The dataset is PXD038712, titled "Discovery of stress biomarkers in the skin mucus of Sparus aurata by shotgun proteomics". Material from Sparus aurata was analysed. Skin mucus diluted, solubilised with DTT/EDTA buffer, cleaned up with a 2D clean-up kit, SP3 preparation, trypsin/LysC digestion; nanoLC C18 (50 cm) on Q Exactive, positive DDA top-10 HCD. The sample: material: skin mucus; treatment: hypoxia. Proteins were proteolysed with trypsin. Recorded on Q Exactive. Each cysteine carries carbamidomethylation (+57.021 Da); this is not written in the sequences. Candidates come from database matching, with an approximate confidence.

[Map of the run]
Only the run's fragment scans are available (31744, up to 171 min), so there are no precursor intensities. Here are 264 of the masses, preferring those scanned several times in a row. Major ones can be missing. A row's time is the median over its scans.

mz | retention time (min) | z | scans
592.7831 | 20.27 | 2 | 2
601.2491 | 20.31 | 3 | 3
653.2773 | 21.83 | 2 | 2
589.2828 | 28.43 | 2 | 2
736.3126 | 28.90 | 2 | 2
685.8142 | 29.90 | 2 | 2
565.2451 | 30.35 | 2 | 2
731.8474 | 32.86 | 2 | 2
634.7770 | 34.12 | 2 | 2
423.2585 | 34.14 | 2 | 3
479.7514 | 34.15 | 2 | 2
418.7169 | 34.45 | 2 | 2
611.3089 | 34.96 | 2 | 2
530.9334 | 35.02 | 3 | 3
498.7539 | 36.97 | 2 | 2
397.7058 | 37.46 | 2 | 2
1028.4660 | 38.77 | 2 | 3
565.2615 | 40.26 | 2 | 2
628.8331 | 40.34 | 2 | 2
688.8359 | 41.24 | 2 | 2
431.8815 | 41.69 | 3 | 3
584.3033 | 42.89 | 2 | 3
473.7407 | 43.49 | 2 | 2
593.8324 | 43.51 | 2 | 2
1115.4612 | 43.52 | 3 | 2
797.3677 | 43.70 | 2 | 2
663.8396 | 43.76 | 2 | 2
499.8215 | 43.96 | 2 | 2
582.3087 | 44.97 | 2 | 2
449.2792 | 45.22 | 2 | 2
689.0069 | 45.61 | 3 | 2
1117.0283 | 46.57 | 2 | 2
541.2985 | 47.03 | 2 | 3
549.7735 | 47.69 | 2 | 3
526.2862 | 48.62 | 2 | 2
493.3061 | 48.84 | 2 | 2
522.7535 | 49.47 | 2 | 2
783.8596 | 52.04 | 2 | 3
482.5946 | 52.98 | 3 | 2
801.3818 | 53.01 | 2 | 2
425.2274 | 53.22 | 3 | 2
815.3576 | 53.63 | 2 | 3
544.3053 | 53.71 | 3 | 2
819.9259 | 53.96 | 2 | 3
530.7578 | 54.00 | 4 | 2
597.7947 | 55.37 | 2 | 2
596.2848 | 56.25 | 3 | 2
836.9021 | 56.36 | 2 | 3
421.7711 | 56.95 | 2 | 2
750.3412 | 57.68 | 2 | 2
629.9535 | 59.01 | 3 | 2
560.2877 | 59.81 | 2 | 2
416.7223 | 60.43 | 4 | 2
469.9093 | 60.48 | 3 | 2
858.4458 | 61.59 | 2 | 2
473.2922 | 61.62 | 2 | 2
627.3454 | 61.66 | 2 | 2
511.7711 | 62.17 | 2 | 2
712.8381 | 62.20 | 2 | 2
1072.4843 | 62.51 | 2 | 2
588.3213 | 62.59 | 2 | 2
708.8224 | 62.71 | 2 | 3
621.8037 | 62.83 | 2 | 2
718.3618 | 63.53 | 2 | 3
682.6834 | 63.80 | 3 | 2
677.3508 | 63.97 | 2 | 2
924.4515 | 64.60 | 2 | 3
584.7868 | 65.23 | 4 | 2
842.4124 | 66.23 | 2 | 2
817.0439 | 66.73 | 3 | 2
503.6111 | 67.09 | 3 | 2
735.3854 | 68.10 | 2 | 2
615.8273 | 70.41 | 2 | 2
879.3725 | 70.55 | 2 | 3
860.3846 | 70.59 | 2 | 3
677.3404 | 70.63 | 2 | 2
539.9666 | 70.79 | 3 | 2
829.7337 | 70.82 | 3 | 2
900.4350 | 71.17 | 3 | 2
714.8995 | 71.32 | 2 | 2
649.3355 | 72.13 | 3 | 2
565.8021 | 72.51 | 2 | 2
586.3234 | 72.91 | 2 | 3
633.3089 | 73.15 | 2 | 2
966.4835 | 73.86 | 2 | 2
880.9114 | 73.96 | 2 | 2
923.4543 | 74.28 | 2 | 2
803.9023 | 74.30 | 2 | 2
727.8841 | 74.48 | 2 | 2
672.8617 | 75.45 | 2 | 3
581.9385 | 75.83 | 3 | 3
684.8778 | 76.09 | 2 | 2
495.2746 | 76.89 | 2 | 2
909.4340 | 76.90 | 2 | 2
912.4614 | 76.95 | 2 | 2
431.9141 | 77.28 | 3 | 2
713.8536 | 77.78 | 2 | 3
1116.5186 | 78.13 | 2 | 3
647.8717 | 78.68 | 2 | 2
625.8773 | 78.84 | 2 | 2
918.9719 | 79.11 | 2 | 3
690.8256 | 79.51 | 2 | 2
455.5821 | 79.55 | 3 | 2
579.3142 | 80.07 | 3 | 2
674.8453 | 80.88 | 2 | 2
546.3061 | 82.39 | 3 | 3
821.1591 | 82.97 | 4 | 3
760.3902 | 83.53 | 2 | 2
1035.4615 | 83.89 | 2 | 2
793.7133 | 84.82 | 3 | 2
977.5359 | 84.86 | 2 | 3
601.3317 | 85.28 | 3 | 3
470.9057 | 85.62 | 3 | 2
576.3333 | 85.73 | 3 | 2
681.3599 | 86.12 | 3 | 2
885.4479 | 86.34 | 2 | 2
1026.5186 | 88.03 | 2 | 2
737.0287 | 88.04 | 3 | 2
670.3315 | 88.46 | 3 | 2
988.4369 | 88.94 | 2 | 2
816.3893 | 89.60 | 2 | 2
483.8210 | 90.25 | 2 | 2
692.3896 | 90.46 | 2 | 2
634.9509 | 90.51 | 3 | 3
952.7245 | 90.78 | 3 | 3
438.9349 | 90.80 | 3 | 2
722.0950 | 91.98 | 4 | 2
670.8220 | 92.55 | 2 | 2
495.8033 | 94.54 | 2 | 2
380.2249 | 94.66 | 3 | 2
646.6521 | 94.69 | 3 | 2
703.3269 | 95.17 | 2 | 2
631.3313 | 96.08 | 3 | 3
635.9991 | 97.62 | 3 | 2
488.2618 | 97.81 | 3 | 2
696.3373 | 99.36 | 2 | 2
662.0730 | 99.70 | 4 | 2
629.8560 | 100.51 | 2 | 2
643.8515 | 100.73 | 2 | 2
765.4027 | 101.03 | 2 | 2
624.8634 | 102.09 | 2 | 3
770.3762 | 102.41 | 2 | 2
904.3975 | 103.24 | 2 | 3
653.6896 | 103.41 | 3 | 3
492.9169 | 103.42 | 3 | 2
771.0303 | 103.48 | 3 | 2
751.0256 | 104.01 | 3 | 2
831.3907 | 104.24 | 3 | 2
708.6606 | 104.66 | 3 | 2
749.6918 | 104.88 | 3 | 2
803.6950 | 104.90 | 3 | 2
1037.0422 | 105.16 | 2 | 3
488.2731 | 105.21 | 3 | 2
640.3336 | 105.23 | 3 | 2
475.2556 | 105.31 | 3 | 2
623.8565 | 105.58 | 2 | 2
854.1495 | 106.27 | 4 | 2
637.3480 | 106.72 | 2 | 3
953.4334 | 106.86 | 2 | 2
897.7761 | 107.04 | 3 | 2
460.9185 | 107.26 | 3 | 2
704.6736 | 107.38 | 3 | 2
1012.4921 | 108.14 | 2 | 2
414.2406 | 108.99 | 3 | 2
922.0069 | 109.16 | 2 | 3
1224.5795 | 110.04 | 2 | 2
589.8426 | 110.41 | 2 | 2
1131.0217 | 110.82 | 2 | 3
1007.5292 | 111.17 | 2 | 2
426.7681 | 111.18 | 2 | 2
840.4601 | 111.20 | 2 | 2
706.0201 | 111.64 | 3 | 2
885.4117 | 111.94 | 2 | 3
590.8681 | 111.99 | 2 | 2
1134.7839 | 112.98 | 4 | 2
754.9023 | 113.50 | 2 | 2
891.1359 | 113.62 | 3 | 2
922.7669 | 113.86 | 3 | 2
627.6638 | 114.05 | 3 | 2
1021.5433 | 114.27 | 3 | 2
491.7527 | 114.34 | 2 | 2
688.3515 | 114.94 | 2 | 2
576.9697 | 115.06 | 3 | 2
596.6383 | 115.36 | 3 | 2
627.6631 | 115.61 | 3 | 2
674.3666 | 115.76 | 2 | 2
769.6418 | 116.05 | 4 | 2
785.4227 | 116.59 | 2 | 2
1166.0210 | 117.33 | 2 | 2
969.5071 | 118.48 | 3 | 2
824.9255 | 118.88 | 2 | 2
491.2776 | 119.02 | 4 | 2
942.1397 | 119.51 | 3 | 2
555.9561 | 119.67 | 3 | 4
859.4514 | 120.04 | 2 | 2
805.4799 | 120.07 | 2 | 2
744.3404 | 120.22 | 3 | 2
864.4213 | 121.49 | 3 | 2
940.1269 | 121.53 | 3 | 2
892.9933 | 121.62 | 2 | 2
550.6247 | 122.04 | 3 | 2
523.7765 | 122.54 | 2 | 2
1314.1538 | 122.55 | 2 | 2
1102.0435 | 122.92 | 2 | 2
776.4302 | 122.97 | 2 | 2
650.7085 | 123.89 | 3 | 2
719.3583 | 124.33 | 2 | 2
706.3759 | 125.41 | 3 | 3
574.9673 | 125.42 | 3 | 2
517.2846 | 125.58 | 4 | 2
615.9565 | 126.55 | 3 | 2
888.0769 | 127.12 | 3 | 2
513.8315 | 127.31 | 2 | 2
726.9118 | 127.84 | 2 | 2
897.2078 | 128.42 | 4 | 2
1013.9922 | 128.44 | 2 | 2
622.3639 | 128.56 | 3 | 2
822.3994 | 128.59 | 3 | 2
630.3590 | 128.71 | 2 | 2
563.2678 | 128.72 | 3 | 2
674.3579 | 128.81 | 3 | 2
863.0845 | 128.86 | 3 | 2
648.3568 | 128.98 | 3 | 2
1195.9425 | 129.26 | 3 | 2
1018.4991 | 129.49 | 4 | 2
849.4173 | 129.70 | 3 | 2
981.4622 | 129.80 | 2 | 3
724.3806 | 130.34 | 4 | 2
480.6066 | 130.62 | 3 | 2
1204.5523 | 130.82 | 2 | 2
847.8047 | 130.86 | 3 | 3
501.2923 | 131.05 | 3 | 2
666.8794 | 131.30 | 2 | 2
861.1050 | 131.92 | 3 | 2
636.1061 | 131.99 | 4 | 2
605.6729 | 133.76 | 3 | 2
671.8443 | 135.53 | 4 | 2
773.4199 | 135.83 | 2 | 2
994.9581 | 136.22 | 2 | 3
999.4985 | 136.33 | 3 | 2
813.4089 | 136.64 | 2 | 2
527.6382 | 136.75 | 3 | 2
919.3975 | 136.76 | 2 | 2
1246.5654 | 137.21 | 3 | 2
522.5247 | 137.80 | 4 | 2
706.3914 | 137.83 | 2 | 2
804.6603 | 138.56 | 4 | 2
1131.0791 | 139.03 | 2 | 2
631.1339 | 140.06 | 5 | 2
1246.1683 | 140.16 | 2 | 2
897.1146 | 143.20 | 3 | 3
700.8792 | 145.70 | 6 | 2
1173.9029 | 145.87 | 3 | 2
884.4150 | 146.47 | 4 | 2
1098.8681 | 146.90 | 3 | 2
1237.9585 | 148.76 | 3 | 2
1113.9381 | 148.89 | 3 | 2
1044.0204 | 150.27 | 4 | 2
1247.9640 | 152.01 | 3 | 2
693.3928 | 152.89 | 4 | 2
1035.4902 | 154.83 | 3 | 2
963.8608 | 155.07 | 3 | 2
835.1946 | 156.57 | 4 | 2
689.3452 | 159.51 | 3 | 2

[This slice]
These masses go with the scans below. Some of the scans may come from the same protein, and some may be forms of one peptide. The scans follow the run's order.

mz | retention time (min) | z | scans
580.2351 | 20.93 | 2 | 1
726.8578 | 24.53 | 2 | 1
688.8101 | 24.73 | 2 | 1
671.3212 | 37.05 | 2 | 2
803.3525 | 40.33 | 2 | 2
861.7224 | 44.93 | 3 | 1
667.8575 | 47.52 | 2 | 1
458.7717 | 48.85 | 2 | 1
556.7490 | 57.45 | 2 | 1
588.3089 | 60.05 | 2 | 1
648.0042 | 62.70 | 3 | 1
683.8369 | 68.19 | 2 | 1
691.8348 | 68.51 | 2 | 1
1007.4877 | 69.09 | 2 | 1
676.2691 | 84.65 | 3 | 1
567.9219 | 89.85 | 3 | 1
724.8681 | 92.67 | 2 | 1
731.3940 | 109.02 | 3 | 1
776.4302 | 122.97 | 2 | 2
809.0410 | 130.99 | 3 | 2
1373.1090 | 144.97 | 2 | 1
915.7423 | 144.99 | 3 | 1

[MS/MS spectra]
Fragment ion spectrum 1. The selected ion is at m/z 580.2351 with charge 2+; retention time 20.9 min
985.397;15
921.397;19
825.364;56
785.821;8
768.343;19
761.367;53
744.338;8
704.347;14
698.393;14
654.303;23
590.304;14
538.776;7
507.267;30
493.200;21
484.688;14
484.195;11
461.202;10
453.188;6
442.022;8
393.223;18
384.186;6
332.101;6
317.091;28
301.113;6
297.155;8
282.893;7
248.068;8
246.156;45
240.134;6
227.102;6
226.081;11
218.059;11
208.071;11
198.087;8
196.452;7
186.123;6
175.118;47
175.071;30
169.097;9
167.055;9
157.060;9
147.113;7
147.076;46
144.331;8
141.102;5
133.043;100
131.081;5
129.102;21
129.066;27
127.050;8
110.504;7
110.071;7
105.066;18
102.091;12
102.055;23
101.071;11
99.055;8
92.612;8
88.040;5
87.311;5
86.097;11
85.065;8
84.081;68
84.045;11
Plausible peptides:
1) SSCGNM(ox)NFAR: 0.99
Source protein: TAF15 RNA polymerase II, TATA box binding protein (TBP)-associated factor (taf15, A0A671WAD5)
Ions assigned: {"y1": 175.12, "y2": 246.16, "y3": 393.22, "y4": 507.27, "y5": 654.30, "y6": 768.34, "y7": 825.36, "y8": 985.40, "y8(2+)": 493.20, "b2": 175.07, "y5-CH4SO": 590.30, "y6-CH4SO": 704.35, "y7-CH4SO": 761.37, "y8-CH4SO": 921.40, "y8-CH4SO(2+)": 461.20, "y8-NH3(2+)": 484.69, "b2-H2O": 157.06, "b3-H2O": 317.09, "a2": 147.08, "internal-CGN": 332.10, "immonium C(cam)": 133.04}

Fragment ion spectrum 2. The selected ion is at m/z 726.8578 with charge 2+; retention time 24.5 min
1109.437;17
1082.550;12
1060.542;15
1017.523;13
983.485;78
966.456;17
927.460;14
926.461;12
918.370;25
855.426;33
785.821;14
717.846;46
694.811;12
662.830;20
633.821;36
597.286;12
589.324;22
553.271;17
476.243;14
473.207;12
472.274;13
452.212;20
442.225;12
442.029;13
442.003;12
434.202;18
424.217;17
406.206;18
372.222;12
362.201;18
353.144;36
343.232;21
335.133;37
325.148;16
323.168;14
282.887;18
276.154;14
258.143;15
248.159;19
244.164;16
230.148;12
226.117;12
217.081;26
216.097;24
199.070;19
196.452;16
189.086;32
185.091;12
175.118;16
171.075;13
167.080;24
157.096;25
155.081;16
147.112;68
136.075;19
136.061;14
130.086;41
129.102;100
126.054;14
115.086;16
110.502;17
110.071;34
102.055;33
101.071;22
Plausible peptides:
1) EGPSVGAHEINNTK: 0.99
Source protein: Zinc finger CCCH-type containing 11A (zc3h11a, A0A671UBU3)
Ions assigned: {"y1": 147.11, "y2": 248.16, "y3": 362.20, "y4": 476.24, "y5": 589.32, "y7": 855.43, "y8": 926.46, "y9": 983.49, "y10": 1082.55, "y12(2+)": 633.82, "y1-H2O": 129.10, "y1-NH3": 130.09, "y2-H2O": 230.15, "y9-NH3": 966.46, "b4-H2O": 353.14, "b5-H2O": 452.21, "a1": 102.06, "precursor-H2O(2+)": 717.85, "immonium H": 110.07, "y8 13C": 927.46}

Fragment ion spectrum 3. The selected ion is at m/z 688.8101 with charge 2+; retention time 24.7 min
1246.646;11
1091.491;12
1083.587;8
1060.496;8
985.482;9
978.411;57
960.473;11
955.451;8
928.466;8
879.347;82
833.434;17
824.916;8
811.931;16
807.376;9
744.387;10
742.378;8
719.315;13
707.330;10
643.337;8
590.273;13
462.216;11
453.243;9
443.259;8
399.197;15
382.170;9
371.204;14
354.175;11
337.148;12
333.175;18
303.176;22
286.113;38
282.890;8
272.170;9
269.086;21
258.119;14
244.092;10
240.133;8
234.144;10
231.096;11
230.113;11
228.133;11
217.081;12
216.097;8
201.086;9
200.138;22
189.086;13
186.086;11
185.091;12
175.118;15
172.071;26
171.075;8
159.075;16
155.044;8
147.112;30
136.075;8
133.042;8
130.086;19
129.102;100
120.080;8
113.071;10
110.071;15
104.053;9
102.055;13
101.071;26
Plausible peptides:
1) GNNLVCEQEGEK: 0.99
Source protein: Cellular retinoic acid-binding protein 1 (rbp7a, A0A671UTS8)
Ions assigned: {"y1": 147.11, "y3": 333.18, "y4": 462.22, "y5": 590.27, "y6": 719.32, "y7": 879.35, "y8": 978.41, "y9": 1091.49, "b2": 172.07, "b3": 286.11, "b4": 399.20, "y1-H2O": 129.10, "y1-NH3": 130.09, "b2-NH3": 155.04, "b3-NH3": 269.09, "b4-NH3": 382.17, "a3": 258.12, "a4": 371.20, "immonium Q": 101.07, "immonium E": 102.06, "immonium C(cam)": 133.04}

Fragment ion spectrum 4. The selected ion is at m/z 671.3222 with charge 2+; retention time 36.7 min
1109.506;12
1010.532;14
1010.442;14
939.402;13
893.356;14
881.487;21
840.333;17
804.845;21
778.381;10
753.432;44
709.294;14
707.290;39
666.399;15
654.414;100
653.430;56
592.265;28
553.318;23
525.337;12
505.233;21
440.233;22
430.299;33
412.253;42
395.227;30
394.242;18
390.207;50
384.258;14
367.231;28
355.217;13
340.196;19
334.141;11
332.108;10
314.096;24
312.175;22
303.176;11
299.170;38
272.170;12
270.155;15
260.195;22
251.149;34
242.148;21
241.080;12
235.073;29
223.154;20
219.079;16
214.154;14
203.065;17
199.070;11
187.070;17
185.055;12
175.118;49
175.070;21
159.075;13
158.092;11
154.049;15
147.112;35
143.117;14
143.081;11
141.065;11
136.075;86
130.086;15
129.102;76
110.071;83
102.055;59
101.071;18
Plausible peptides:
1) DSEEQSLLQHR: 0.99
Source protein: peptidylprolyl isomerase (FKBP15, A0A671YV90)
Ions assigned: {"y1": 175.12, "y2": 312.18, "y3": 440.23, "y4": 553.32, "y5": 666.40, "y6": 753.43, "y7": 881.49, "y8": 1010.53, "b2": 203.07, "b3": 332.11, "y1-NH3": 158.09, "b2-H2O": 185.06, "b3-H2O": 314.10, "a2": 175.07, "immonium Q": 101.07, "immonium E": 102.06, "immonium H": 110.07}
Further peaks fit a co-eluting peptide: SM(ox)VAVMDSDSTGK, charge 2, m/z 672.29; its peaks: y1 147.11, b2 235.07, b3 334.14, y7 709.29, y8 840.33, y9 939.40, y10 1010.44, y11 1109.51

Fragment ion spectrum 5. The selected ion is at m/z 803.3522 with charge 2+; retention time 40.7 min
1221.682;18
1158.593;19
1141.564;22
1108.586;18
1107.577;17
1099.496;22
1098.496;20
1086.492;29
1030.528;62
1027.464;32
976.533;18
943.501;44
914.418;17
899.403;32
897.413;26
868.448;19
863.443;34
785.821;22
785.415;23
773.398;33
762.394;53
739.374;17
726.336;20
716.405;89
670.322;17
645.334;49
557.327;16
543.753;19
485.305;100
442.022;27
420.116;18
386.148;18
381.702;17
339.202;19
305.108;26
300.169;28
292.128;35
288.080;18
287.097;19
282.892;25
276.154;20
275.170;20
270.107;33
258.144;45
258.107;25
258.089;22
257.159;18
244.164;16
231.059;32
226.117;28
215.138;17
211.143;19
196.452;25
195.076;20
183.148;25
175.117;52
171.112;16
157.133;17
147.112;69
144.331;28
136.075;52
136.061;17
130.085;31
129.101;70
Plausible peptides:
1) DDGCQSGIQCPIQK: 0.99
Source protein: NPC intracellular cholesterol transporter 2 (NPC2, A0A671U8U5)
Ions assigned: {"y1": 147.11, "y2": 275.17, "y4": 485.31, "y5": 645.33, "y6": 773.40, "y8": 943.50, "y9": 1030.53, "y10": 1158.59, "b2": 231.06, "b3": 288.08, "y1-H2O": 129.10, "y1-NH3": 130.09, "y2-H2O": 257.16, "y2-NH3": 258.14, "y10-NH3": 1141.56, "internal-PIQ": 339.20, "internal-QCP": 386.15}
Further peaks fit a co-eluting peptide: ALSHTSETSPCQELTPSASATTK, charge 3, m/z 802.05; its peaks: b7 726.34, y8 762.39, y9 863.44, b9 914.42

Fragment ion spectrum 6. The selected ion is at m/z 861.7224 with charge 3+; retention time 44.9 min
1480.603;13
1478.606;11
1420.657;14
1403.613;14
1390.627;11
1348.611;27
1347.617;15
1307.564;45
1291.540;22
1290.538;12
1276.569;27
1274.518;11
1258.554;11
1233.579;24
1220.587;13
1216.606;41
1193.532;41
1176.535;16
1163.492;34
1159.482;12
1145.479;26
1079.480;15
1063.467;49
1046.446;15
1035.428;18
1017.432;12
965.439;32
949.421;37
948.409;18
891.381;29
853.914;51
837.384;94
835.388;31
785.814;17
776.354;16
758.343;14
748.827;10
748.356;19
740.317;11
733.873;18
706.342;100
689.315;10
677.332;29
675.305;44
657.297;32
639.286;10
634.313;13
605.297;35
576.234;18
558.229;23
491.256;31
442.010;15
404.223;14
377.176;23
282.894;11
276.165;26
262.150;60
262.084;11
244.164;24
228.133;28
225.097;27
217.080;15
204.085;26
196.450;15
Plausible peptides: no confident match

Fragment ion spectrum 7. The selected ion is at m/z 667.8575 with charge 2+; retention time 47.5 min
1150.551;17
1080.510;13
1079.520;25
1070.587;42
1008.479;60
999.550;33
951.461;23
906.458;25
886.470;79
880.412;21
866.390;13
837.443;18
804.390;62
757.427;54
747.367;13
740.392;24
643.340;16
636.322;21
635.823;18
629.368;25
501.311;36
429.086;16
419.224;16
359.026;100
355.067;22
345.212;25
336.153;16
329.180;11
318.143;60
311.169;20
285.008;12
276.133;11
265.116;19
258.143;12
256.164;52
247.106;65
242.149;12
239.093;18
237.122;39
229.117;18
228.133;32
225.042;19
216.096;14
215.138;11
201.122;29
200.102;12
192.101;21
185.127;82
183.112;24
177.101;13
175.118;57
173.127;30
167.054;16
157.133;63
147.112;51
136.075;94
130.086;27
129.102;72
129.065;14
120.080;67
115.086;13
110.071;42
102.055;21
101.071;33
Plausible peptides:
1) YTALEQQGVAVR: 0.99
Source protein: peptidylprolyl isomerase (FKBP15, A0A671YV90)
Ions assigned: {"y1": 175.12, "y5": 501.31, "y6": 629.37, "y7": 757.43, "y8": 886.47, "y9": 999.55, "y10": 1070.59, "b2": 265.12, "b3": 336.15, "b2-H2O": 247.11, "b3-H2O": 318.14, "a2": 237.12, "internal-GVA": 228.13, "immonium Q": 101.07, "immonium E": 102.06, "immonium Y": 136.08}

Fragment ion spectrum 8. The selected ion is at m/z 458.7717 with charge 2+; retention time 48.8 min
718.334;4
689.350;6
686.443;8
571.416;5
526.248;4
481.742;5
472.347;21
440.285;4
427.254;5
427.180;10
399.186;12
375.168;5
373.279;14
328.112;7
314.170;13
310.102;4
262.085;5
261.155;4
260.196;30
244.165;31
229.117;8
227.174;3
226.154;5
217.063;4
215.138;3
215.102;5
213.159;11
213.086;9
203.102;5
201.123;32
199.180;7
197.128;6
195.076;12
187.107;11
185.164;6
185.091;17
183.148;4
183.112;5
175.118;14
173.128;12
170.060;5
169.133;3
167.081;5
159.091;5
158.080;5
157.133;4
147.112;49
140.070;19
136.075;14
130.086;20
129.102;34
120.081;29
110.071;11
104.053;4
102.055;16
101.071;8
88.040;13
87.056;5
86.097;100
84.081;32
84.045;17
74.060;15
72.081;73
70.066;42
Plausible peptides:
1) ETDVVIIK: 0.99
Source protein: 3-hydroxyisobutyryl-CoA hydrolase (HIBCH, A0A671U7J7)
Ions assigned: {"y1": 147.11, "y2": 260.20, "y3": 373.28, "y4": 472.35, "y5": 571.42, "y6": 686.44, "y1-H2O": 129.10, "y1-NH3": 130.09, "b2-H2O": 213.09, "b3-H2O": 328.11, "b4-H2O": 427.18, "b5-H2O": 526.25, "a1": 102.06, "a2": 203.10, "internal-VI-CO": 185.16, "internal-DV-CO": 187.11, "internal-II-CO": 199.18, "internal-VI": 213.16, "internal-DV": 215.10, "internal-II": 227.17, "internal-DVV": 314.17, "internal-DVVI": 427.25, "immonium V": 72.08, "immonium T": 74.06, "immonium E-H2O": 84.05, "immonium K-NH3": 84.08, "immonium L/I": 86.10, "immonium D": 88.04}

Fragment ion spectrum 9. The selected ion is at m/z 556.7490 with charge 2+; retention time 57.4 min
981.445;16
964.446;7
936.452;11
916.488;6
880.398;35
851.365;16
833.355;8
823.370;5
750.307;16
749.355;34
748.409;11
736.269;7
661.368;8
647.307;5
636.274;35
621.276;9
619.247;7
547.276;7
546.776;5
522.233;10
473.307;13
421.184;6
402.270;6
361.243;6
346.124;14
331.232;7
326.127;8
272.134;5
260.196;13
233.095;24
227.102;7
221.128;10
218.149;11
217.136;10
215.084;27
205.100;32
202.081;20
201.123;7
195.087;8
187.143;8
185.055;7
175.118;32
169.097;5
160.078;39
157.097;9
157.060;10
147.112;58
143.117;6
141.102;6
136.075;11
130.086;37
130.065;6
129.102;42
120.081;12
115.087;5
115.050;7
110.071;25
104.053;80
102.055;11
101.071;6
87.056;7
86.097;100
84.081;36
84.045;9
Plausible peptides:
1) MTMLNTMDR: 0.99
Source protein: 2-oxoisovalerate dehydrogenase subunit alpha (BCKDHA, A0A671XLX9)
Ions assigned: {"y1": 175.12, "y3": 421.18, "y4": 522.23, "y5": 636.27, "y6": 749.36, "y7": 880.40, "y8": 981.45, "b2": 233.10, "y2-H2O": 272.13, "y5-NH3": 619.25, "b2-H2O": 215.08, "b3-H2O": 346.12, "a2": 205.10, "immonium L/I": 86.10, "immonium N": 87.06, "immonium M": 104.05}

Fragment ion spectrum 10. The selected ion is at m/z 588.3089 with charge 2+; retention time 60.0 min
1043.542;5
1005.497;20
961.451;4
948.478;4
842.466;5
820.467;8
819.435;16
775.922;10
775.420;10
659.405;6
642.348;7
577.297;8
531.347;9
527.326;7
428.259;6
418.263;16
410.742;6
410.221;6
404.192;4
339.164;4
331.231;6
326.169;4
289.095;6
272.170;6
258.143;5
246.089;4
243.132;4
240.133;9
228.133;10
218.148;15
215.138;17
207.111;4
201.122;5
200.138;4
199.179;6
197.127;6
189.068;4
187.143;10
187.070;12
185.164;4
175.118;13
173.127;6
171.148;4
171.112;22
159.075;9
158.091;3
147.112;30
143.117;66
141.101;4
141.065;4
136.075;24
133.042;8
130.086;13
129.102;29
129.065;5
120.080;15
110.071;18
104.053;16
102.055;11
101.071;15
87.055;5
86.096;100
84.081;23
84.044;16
Plausible peptides:
1) GLGECQLSLAK: 0.99
Source protein: SKI3 subunit of superkiller complex (SKIC3, A0A671Y6Z5)
Ions assigned: {"y1": 147.11, "y2": 218.15, "y3": 331.23, "y4": 418.26, "y5": 531.35, "y6": 659.41, "y7": 819.44, "y7(2+)": 410.22, "y8": 948.48, "y9": 1005.50, "b2": 171.11, "b3": 228.13, "y1-H2O": 129.10, "y1-NH3": 130.09, "y2-NH3": 201.12, "b4-H2O": 339.16, "a2": 143.12, "a3": 200.14, "internal-GE-CO": 159.08, "internal-GE": 187.07, "internal-CQ": 289.10, "immonium E-H2O": 84.04, "immonium K-NH3": 84.08, "immonium L/I": 86.10, "immonium Q": 101.07, "immonium E": 102.06, "immonium C(cam)": 133.04}

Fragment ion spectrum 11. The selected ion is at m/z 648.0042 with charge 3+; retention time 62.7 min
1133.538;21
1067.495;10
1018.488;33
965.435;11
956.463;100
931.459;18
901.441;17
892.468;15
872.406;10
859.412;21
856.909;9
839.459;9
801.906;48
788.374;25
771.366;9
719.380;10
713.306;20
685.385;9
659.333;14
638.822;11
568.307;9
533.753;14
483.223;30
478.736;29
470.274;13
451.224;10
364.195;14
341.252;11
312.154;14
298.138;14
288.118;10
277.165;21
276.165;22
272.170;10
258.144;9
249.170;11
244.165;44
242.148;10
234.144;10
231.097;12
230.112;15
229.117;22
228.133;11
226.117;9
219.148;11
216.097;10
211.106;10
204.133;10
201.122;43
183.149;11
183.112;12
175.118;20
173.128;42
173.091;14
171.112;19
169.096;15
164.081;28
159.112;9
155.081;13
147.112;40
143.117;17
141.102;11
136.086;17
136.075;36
Plausible peptides:
1) LGLSAGSVATQPAETNAEPK with an M+1 precursor: 0.90
Source protein: Zinc finger CCCH-type containing 11A (zc3h11a, A0A671UBU3)
Ions assigned: {"y1": 147.11, "y2": 244.17, "y6": 659.33, "y7": 788.37, "y8": 859.41, "y9": 956.46, "y9(2+)": 478.74, "b2": 171.11, "b8": 685.39, "y10-NH3": 1067.50, "b7-H2O": 568.31, "b10-H2O": 839.46, "a2": 143.12, "internal-SAG": 216.10, "internal-GLS": 258.14, "internal-PAE": 298.14}

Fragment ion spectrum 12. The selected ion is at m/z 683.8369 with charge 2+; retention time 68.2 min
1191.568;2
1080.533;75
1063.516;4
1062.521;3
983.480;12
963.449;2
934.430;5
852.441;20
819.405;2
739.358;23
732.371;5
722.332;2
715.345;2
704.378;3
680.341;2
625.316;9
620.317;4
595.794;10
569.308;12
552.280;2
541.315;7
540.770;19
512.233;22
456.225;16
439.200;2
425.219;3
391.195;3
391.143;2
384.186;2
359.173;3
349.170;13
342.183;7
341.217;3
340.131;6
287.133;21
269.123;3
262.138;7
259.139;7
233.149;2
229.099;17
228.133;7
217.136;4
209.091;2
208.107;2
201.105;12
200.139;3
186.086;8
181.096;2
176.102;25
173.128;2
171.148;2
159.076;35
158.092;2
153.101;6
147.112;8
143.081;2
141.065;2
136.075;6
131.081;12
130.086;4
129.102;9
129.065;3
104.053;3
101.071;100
Plausible peptides:
1) TGQPMINIYSDK: 0.99
Source protein: TAF15 RNA polymerase II, TATA box binding protein (TBP)-associated factor (taf15, A0A671WAD5)
Ions assigned: {"y1": 147.11, "y2": 262.14, "y3": 349.17, "y4": 512.23, "y5": 625.32, "y6": 739.36, "y7": 852.44, "y8": 983.48, "y9": 1080.53, "y9(2+)": 540.77, "b2": 159.08, "b3": 287.13, "b4": 384.19, "y1-H2O": 129.10, "y1-NH3": 130.09, "y6-NH3": 722.33, "y9-H2O": 1062.52, "y9-NH3": 1063.52, "y10-NH3": 1191.57, "y10-H2O(2+)": 595.79, "b2-H2O": 141.07, "b3-H2O": 269.12, "a2": 131.08, "a3": 259.14, "internal-GQ-CO": 158.09, "internal-GQ": 186.09, "internal-IN-CO": 200.14, "internal-PM-CO": 201.11, "internal-IN": 228.13, "internal-PM": 229.10, "internal-INI": 341.22, "internal-PMI": 342.18, "internal-MIN": 359.17, "internal-NIY": 391.20, "internal-PMIN": 456.23, "internal-PMINI": 569.31, "internal-PMINIY": 732.37, "immonium Q": 101.07, "immonium M": 104.05, "immonium Y": 136.08}

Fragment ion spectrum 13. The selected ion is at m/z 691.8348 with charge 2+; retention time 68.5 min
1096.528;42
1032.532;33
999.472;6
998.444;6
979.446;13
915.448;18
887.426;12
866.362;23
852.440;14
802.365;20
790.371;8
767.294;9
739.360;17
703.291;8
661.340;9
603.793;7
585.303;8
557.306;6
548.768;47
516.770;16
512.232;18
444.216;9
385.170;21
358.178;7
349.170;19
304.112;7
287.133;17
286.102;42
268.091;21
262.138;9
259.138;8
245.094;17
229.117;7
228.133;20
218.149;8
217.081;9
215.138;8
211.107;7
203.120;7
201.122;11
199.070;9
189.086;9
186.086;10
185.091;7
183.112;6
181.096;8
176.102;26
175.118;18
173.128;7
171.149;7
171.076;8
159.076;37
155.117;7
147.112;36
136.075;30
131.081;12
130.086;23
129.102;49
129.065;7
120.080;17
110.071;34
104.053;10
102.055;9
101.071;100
Against scan 12, this peptide measures about 16.00 Da heavier. Shared peaks include that scan's b2, b3, y1, y2, y3, y4, y6 and y7. Shifted by that mass, divided by the ion's charge: scan 12's y8 to 999.47, y9 to 1096.53, y9(2+) to 548.77.
Plausible peptides:
1) TGQPM(ox)INIYSDK: 0.99
Source protein: TAF15 RNA polymerase II, TATA box binding protein (TBP)-associated factor (taf15, A0A671WAD5)
Ions assigned: {"y1": 147.11, "y2": 262.14, "y3": 349.17, "y4": 512.23, "y6": 739.36, "y7": 852.44, "y8": 999.47, "y9": 1096.53, "y9(2+)": 548.77, "b2": 159.08, "b3": 287.13, "y1-H2O": 129.10, "y1-NH3": 130.09, "y9-CH4SO": 1032.53, "y9-CH4SO(2+)": 516.77, "y10-H2O(2+)": 603.79, "a2": 131.08, "a3": 259.14, "internal-PM(ox)I": 358.18, "internal-PM(ox)INI": 585.30, "immonium Q": 101.07, "immonium M": 104.05, "immonium Y": 136.08}

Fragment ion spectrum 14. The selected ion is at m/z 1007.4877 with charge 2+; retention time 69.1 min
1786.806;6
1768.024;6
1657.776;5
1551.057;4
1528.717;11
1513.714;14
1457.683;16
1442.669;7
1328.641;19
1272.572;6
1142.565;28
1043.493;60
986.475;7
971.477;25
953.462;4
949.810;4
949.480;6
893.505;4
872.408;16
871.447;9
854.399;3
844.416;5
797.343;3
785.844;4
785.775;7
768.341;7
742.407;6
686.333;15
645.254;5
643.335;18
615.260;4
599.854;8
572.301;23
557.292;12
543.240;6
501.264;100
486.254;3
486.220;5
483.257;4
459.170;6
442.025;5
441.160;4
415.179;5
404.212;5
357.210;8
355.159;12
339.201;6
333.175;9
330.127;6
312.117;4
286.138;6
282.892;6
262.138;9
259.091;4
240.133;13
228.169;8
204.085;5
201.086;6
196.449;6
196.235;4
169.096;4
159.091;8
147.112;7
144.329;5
Plausible peptides:
1) VKEEAEWVGDEVAAPAADK: 0.99
Source protein: ATP-binding cassette sub-family F member 1 (ABCF1, A0A671U290)
Ions assigned: {"y1": 147.11, "y2": 262.14, "y3": 333.18, "y4": 404.21, "y5": 501.26, "y6": 572.30, "y7": 643.34, "y8": 742.41, "y9": 871.45, "y10": 986.48, "y11": 1043.49, "y12": 1142.57, "y13": 1328.64, "y14": 1457.68, "y15": 1528.72, "y16": 1657.78, "y17": 1786.81, "b2": 228.17, "b3": 357.21, "b4": 486.25, "b5": 557.29, "b6": 686.33, "b7": 872.41, "b8": 971.48, "b11": 1272.57, "b13": 1442.67, "b14": 1513.71, "y5-H2O": 483.26, "b3-H2O": 339.20, "b7-H2O": 854.40, "b8-H2O": 953.46, "a7": 844.42, "internal-AP": 169.10, "internal-EA": 201.09, "internal-AAP": 240.13, "internal-EE": 259.09, "internal-EEA-H2O": 312.12, "internal-EEA": 330.13, "internal-PAAD": 355.16, "internal-DEVA": 415.18, "internal-EEAE": 459.17, "immonium W": 159.09}

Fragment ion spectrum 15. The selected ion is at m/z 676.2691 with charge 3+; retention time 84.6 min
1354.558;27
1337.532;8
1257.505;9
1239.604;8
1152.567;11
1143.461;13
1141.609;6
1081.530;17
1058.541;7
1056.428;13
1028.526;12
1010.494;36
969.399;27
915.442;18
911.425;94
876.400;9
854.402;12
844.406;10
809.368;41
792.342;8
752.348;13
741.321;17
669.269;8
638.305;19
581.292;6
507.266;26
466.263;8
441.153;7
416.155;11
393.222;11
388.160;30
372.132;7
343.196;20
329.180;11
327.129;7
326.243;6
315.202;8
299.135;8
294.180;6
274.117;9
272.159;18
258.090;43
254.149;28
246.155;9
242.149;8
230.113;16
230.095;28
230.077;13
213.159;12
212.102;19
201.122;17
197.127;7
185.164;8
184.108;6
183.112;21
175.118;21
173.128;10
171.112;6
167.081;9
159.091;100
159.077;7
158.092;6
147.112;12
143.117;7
Compared with scan 1, this peptide measures about 867.33 Da heavier. Shared peaks include scan 1's y1, y2, y3 and y4.
Plausible peptides:
1) GGDWPCPNSSCGNMNFAR: 0.99
Source protein: TAF15 RNA polymerase II, TATA box binding protein (TBP)-associated factor (taf15, A0A671WAD5)
Ions assigned: {"y1": 175.12, "y2": 246.16, "y3": 393.22, "y4": 507.27, "y5": 638.31, "y6": 752.35, "y7": 809.37, "y8": 969.40, "y9": 1056.43, "y10": 1143.46, "y11": 1257.51, "y12": 1354.56, "b3": 230.08, "b4": 416.16, "y1-NH3": 158.09, "y7-NH3": 792.34, "y12-NH3": 1337.53, "y12-NH3(2+)": 669.27, "a4": 388.16, "internal-PNS": 299.14, "internal-CPN": 372.13, "immonium W": 159.09}

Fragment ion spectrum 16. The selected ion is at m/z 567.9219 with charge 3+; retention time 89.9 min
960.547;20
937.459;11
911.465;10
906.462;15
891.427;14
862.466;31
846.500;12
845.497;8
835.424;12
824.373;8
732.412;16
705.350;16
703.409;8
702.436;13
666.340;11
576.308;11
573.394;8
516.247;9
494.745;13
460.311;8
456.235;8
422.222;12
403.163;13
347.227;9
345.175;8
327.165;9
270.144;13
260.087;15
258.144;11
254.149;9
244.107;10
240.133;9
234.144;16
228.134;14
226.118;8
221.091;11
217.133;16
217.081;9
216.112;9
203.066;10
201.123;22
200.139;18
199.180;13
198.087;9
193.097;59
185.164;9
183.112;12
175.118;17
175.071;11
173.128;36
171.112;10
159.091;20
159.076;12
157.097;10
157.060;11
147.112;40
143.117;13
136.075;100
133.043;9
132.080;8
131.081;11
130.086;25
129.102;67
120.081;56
Plausible peptides:
1) GYGWAEYHADIYEK: 0.60
Source protein: 14 kDa phosphohistidine phosphatase (PHPT1, A0A671YVG0), if the peptide is right
Ions assigned: {"y1": 147.11, "b2": 221.09, "y1-H2O": 129.10, "y1-NH3": 130.09, "y2-H2O": 258.14, "a2": 193.10, "immonium Y": 136.08, "immonium W": 159.09}

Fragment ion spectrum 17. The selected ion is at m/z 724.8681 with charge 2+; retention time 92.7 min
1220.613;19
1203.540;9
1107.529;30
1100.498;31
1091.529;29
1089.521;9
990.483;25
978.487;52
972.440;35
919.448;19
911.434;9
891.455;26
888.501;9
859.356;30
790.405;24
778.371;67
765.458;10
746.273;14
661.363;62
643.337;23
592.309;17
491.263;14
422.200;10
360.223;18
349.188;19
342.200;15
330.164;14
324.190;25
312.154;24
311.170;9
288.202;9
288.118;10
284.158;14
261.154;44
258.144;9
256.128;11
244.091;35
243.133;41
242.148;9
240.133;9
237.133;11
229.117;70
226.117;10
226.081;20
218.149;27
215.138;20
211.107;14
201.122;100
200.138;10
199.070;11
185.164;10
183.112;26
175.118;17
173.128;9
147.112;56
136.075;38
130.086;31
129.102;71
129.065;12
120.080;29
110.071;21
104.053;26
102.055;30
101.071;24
Plausible peptides:
1) EVLESLGETMVNK: 0.99
Source protein: ATP-binding cassette sub-family F member 1 (ABCF1, A0A671U290)
Ions assigned: {"y1": 147.11, "y2": 261.15, "y3": 360.22, "y4": 491.26, "y5": 592.31, "y7": 778.37, "y8": 891.46, "y9": 978.49, "y10": 1107.53, "y11": 1220.61, "b2": 229.12, "b3": 342.20, "y1-H2O": 129.10, "y1-NH3": 130.09, "b2-H2O": 211.11, "b3-H2O": 324.19, "a1": 102.06, "a2": 201.12, "internal-LE-CO": 215.14, "internal-SLG-H2O": 240.13, "internal-LE": 243.13, "internal-SLG": 258.14, "internal-GET": 288.12, "internal-LES-H2O": 312.15, "internal-LES": 330.16, "immonium M": 104.05}

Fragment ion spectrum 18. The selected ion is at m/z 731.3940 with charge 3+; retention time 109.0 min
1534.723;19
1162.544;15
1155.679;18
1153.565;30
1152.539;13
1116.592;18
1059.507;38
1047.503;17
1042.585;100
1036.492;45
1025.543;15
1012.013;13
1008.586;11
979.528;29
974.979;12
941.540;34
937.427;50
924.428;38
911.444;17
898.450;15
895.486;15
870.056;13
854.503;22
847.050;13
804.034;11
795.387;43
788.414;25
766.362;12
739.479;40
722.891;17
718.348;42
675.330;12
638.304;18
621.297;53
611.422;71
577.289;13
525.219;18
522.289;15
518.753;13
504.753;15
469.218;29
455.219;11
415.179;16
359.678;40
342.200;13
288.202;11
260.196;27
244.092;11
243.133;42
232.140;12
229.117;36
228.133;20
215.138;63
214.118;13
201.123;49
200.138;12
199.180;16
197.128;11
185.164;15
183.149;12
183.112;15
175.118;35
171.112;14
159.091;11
Plausible peptides: no peptide assigned
Part of the spectrum fits: IEGDLKGPEVDIEGSEFDIK, charge 3, m/z 730.70; its peaks: b2 243.13, y2 260.20, b4 415.18, y4 522.29, y7 795.39, y8 924.43, y10 1152.54, y14 1534.72

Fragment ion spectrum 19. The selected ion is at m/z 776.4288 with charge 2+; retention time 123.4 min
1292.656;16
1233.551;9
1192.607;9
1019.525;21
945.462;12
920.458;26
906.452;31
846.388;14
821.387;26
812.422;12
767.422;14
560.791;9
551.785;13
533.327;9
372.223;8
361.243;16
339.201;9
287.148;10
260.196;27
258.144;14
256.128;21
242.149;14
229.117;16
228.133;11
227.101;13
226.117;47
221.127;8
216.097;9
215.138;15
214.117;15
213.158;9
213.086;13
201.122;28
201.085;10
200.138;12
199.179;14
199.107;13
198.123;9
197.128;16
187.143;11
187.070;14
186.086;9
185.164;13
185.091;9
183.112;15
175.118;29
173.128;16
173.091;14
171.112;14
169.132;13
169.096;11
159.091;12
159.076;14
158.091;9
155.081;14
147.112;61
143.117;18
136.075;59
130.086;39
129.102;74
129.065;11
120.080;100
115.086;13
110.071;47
Plausible peptides:
1) FRGPFTDVVTATLK: 0.99
Source protein: VAMP associated protein B and C (VAPB, A0A671VWK3)
Ions assigned: {"y1": 147.11, "y2": 260.20, "y3": 361.24, "y5": 533.33, "b7": 821.39, "b8": 920.46, "b9": 1019.53, "b10(2+)": 560.79, "b12": 1292.66, "y1-H2O": 129.10, "y1-NH3": 130.09, "b2-NH3": 287.15, "b10-H2O(2+)": 551.79, "precursor-H2O(2+)": 767.42, "immonium F": 120.08}

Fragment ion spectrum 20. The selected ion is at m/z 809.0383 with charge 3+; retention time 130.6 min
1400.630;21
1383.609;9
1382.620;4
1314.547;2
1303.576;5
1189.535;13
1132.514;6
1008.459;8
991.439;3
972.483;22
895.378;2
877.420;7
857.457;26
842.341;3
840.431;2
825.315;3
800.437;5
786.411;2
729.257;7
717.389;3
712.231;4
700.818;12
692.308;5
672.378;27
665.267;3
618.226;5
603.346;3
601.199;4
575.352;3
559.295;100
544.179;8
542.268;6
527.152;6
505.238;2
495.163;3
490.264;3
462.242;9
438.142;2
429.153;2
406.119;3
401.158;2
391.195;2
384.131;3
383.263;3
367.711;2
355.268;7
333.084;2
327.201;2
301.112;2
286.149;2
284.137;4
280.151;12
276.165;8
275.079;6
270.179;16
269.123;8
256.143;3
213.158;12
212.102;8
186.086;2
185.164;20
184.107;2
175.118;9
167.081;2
Plausible peptides: unknown

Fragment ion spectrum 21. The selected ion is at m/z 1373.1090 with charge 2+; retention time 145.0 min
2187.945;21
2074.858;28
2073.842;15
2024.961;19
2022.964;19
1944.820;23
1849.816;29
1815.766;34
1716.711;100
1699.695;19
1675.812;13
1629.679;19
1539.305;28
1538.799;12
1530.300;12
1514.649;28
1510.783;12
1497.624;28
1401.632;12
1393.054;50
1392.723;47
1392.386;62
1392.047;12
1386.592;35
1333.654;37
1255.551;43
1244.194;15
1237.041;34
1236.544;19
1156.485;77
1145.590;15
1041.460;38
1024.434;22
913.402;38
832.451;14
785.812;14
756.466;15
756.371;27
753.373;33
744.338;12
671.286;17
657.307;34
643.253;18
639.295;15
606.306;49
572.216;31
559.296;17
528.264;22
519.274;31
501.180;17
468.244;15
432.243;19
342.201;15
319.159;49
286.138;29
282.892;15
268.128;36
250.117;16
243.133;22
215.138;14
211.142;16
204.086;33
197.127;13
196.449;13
Plausible peptides:
1) WSPSTLEEVSDQMVDQCFSSLGDK: 0.99
Source protein: 3-hydroxyisobutyryl-CoA hydrolase (HIBCH, A0A671U7J7)
Ions assigned: {"y3": 319.16, "y4": 432.24, "y5": 519.27, "y6": 606.31, "y7": 753.37, "y8": 913.40, "y9": 1041.46, "y10": 1156.49, "y11": 1255.55, "y12": 1386.59, "y13": 1514.65, "y14": 1629.68, "y15": 1716.71, "y16": 1815.77, "y17": 1944.82, "y22(2+)": 1236.54, "y9-NH3": 1024.43, "y13-NH3": 1497.62, "y15-NH3": 1699.70, "internal-TL-H2O": 197.13, "internal-TL": 215.14, "internal-LE": 243.13, "internal-PST-H2O": 268.13, "internal-PST": 286.14, "internal-PSTLE": 528.26, "internal-PSTLEE": 657.31, "y22(2+) 13C": 1237.04}

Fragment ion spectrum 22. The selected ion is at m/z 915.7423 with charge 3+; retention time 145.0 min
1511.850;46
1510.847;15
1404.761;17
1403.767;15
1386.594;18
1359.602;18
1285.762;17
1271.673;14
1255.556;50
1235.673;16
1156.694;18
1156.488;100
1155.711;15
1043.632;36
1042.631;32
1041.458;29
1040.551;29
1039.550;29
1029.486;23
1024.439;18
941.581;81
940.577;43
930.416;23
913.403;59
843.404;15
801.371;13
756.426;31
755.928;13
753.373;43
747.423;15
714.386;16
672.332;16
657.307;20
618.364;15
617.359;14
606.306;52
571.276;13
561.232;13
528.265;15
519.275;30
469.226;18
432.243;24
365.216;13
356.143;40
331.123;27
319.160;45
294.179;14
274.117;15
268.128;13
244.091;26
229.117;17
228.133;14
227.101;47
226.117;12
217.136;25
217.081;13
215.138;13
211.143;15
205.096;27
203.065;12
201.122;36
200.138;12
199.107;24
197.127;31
Same neutral mass as scan 21, in a different charge state and at about the same time. The peaks in common include scan 21's y5, y6, y7, y8, y9, y10, y11 and y12.
Plausible peptides:
1) WSPSTLEEVSDQMVDQCFSSLGDK: 0.99
Source protein: 3-hydroxyisobutyryl-CoA hydrolase (HIBCH, A0A671U7J7)
Ions assigned: {"y3": 319.16, "y4": 432.24, "y5": 519.28, "y6": 606.31, "y7": 753.37, "y8": 913.40, "y9": 1041.46, "y10": 1156.49, "y11": 1255.56, "y12": 1386.59, "b2": 274.12, "b6": 672.33, "b7": 801.37, "b8": 930.42, "b9": 1029.49, "b12": 1359.60, "y9-NH3": 1024.44, "internal-SDQ": 331.12, "internal-PSTLE": 528.27, "internal-PSTLEE": 657.31}

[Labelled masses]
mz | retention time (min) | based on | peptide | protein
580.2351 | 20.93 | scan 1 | SSCGNM(ox)NFAR | taf15
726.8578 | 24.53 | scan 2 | EGPSVGAHEINNTK | zc3h11a
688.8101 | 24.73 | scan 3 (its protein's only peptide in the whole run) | GNNLVCEQEGEK | rbp7a (rests on one peptide)
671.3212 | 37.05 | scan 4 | DSEEQSLLQHR | FKBP15
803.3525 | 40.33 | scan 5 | DDGCQSGIQCPIQK | NPC2
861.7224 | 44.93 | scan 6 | unknown | -
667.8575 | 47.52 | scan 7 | YTALEQQGVAVR | FKBP15
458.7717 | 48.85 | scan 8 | ETDVVIIK | HIBCH
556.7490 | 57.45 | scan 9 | MTMLNTMDR | BCKDHA
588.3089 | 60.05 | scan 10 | GLGECQLSLAK | SKIC3
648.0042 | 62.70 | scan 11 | LGLSAGSVATQPAETNAEPK with an M+1 precursor | zc3h11a
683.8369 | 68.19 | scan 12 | TGQPMINIYSDK | taf15
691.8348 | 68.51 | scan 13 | TGQPM(ox)INIYSDK | taf15
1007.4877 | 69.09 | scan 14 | VKEEAEWVGDEVAAPAADK | ABCF1
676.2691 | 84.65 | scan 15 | GGDWPCPNSSCGNMNFAR | taf15
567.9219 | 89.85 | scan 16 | GYGWAEYHADIYEK (uncertain) | PHPT1, if the peptide is right
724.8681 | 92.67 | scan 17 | EVLESLGETMVNK | ABCF1
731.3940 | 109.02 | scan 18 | unknown | -
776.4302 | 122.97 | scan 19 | FRGPFTDVVTATLK | VAPB
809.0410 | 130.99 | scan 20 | unknown | -
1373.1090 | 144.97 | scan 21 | WSPSTLEEVSDQMVDQCFSSLGDK | HIBCH
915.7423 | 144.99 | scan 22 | WSPSTLEEVSDQMVDQCFSSLGDK | HIBCH

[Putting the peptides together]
- Scans 1, 12, 13 and 15: 3 peptides of TAF15 RNA polymerase II, TATA box binding protein (TBP)-associated factor (taf15, A0A671WAD5). These scans cover residues 229-240 and 325-342 of its 425 residues.
- Scans 2 and 11: 2 peptides of Zinc finger CCCH-type containing 11A (zc3h11a, A0A671UBU3). These scans cover residues 340-359 and 385-398 of its 930 residues.
- Scans 4 and 7: 2 peptides of peptidylprolyl isomerase (FKBP15, A0A671YV90). These scans cover residues 946-956 and 969-980 of its 1329 residues.
- Scans 8, 21 and 22: 2 peptides of 3-hydroxyisobutyryl-CoA hydrolase (HIBCH, A0A671U7J7). These scans cover residues 77-84 and 341-364 of its 368 residues.
- Scans 14 and 17: 2 peptides of ATP-binding cassette sub-family F member 1 (ABCF1, A0A671U290). These scans cover residues 5-23 and 836-848 of its 851 residues.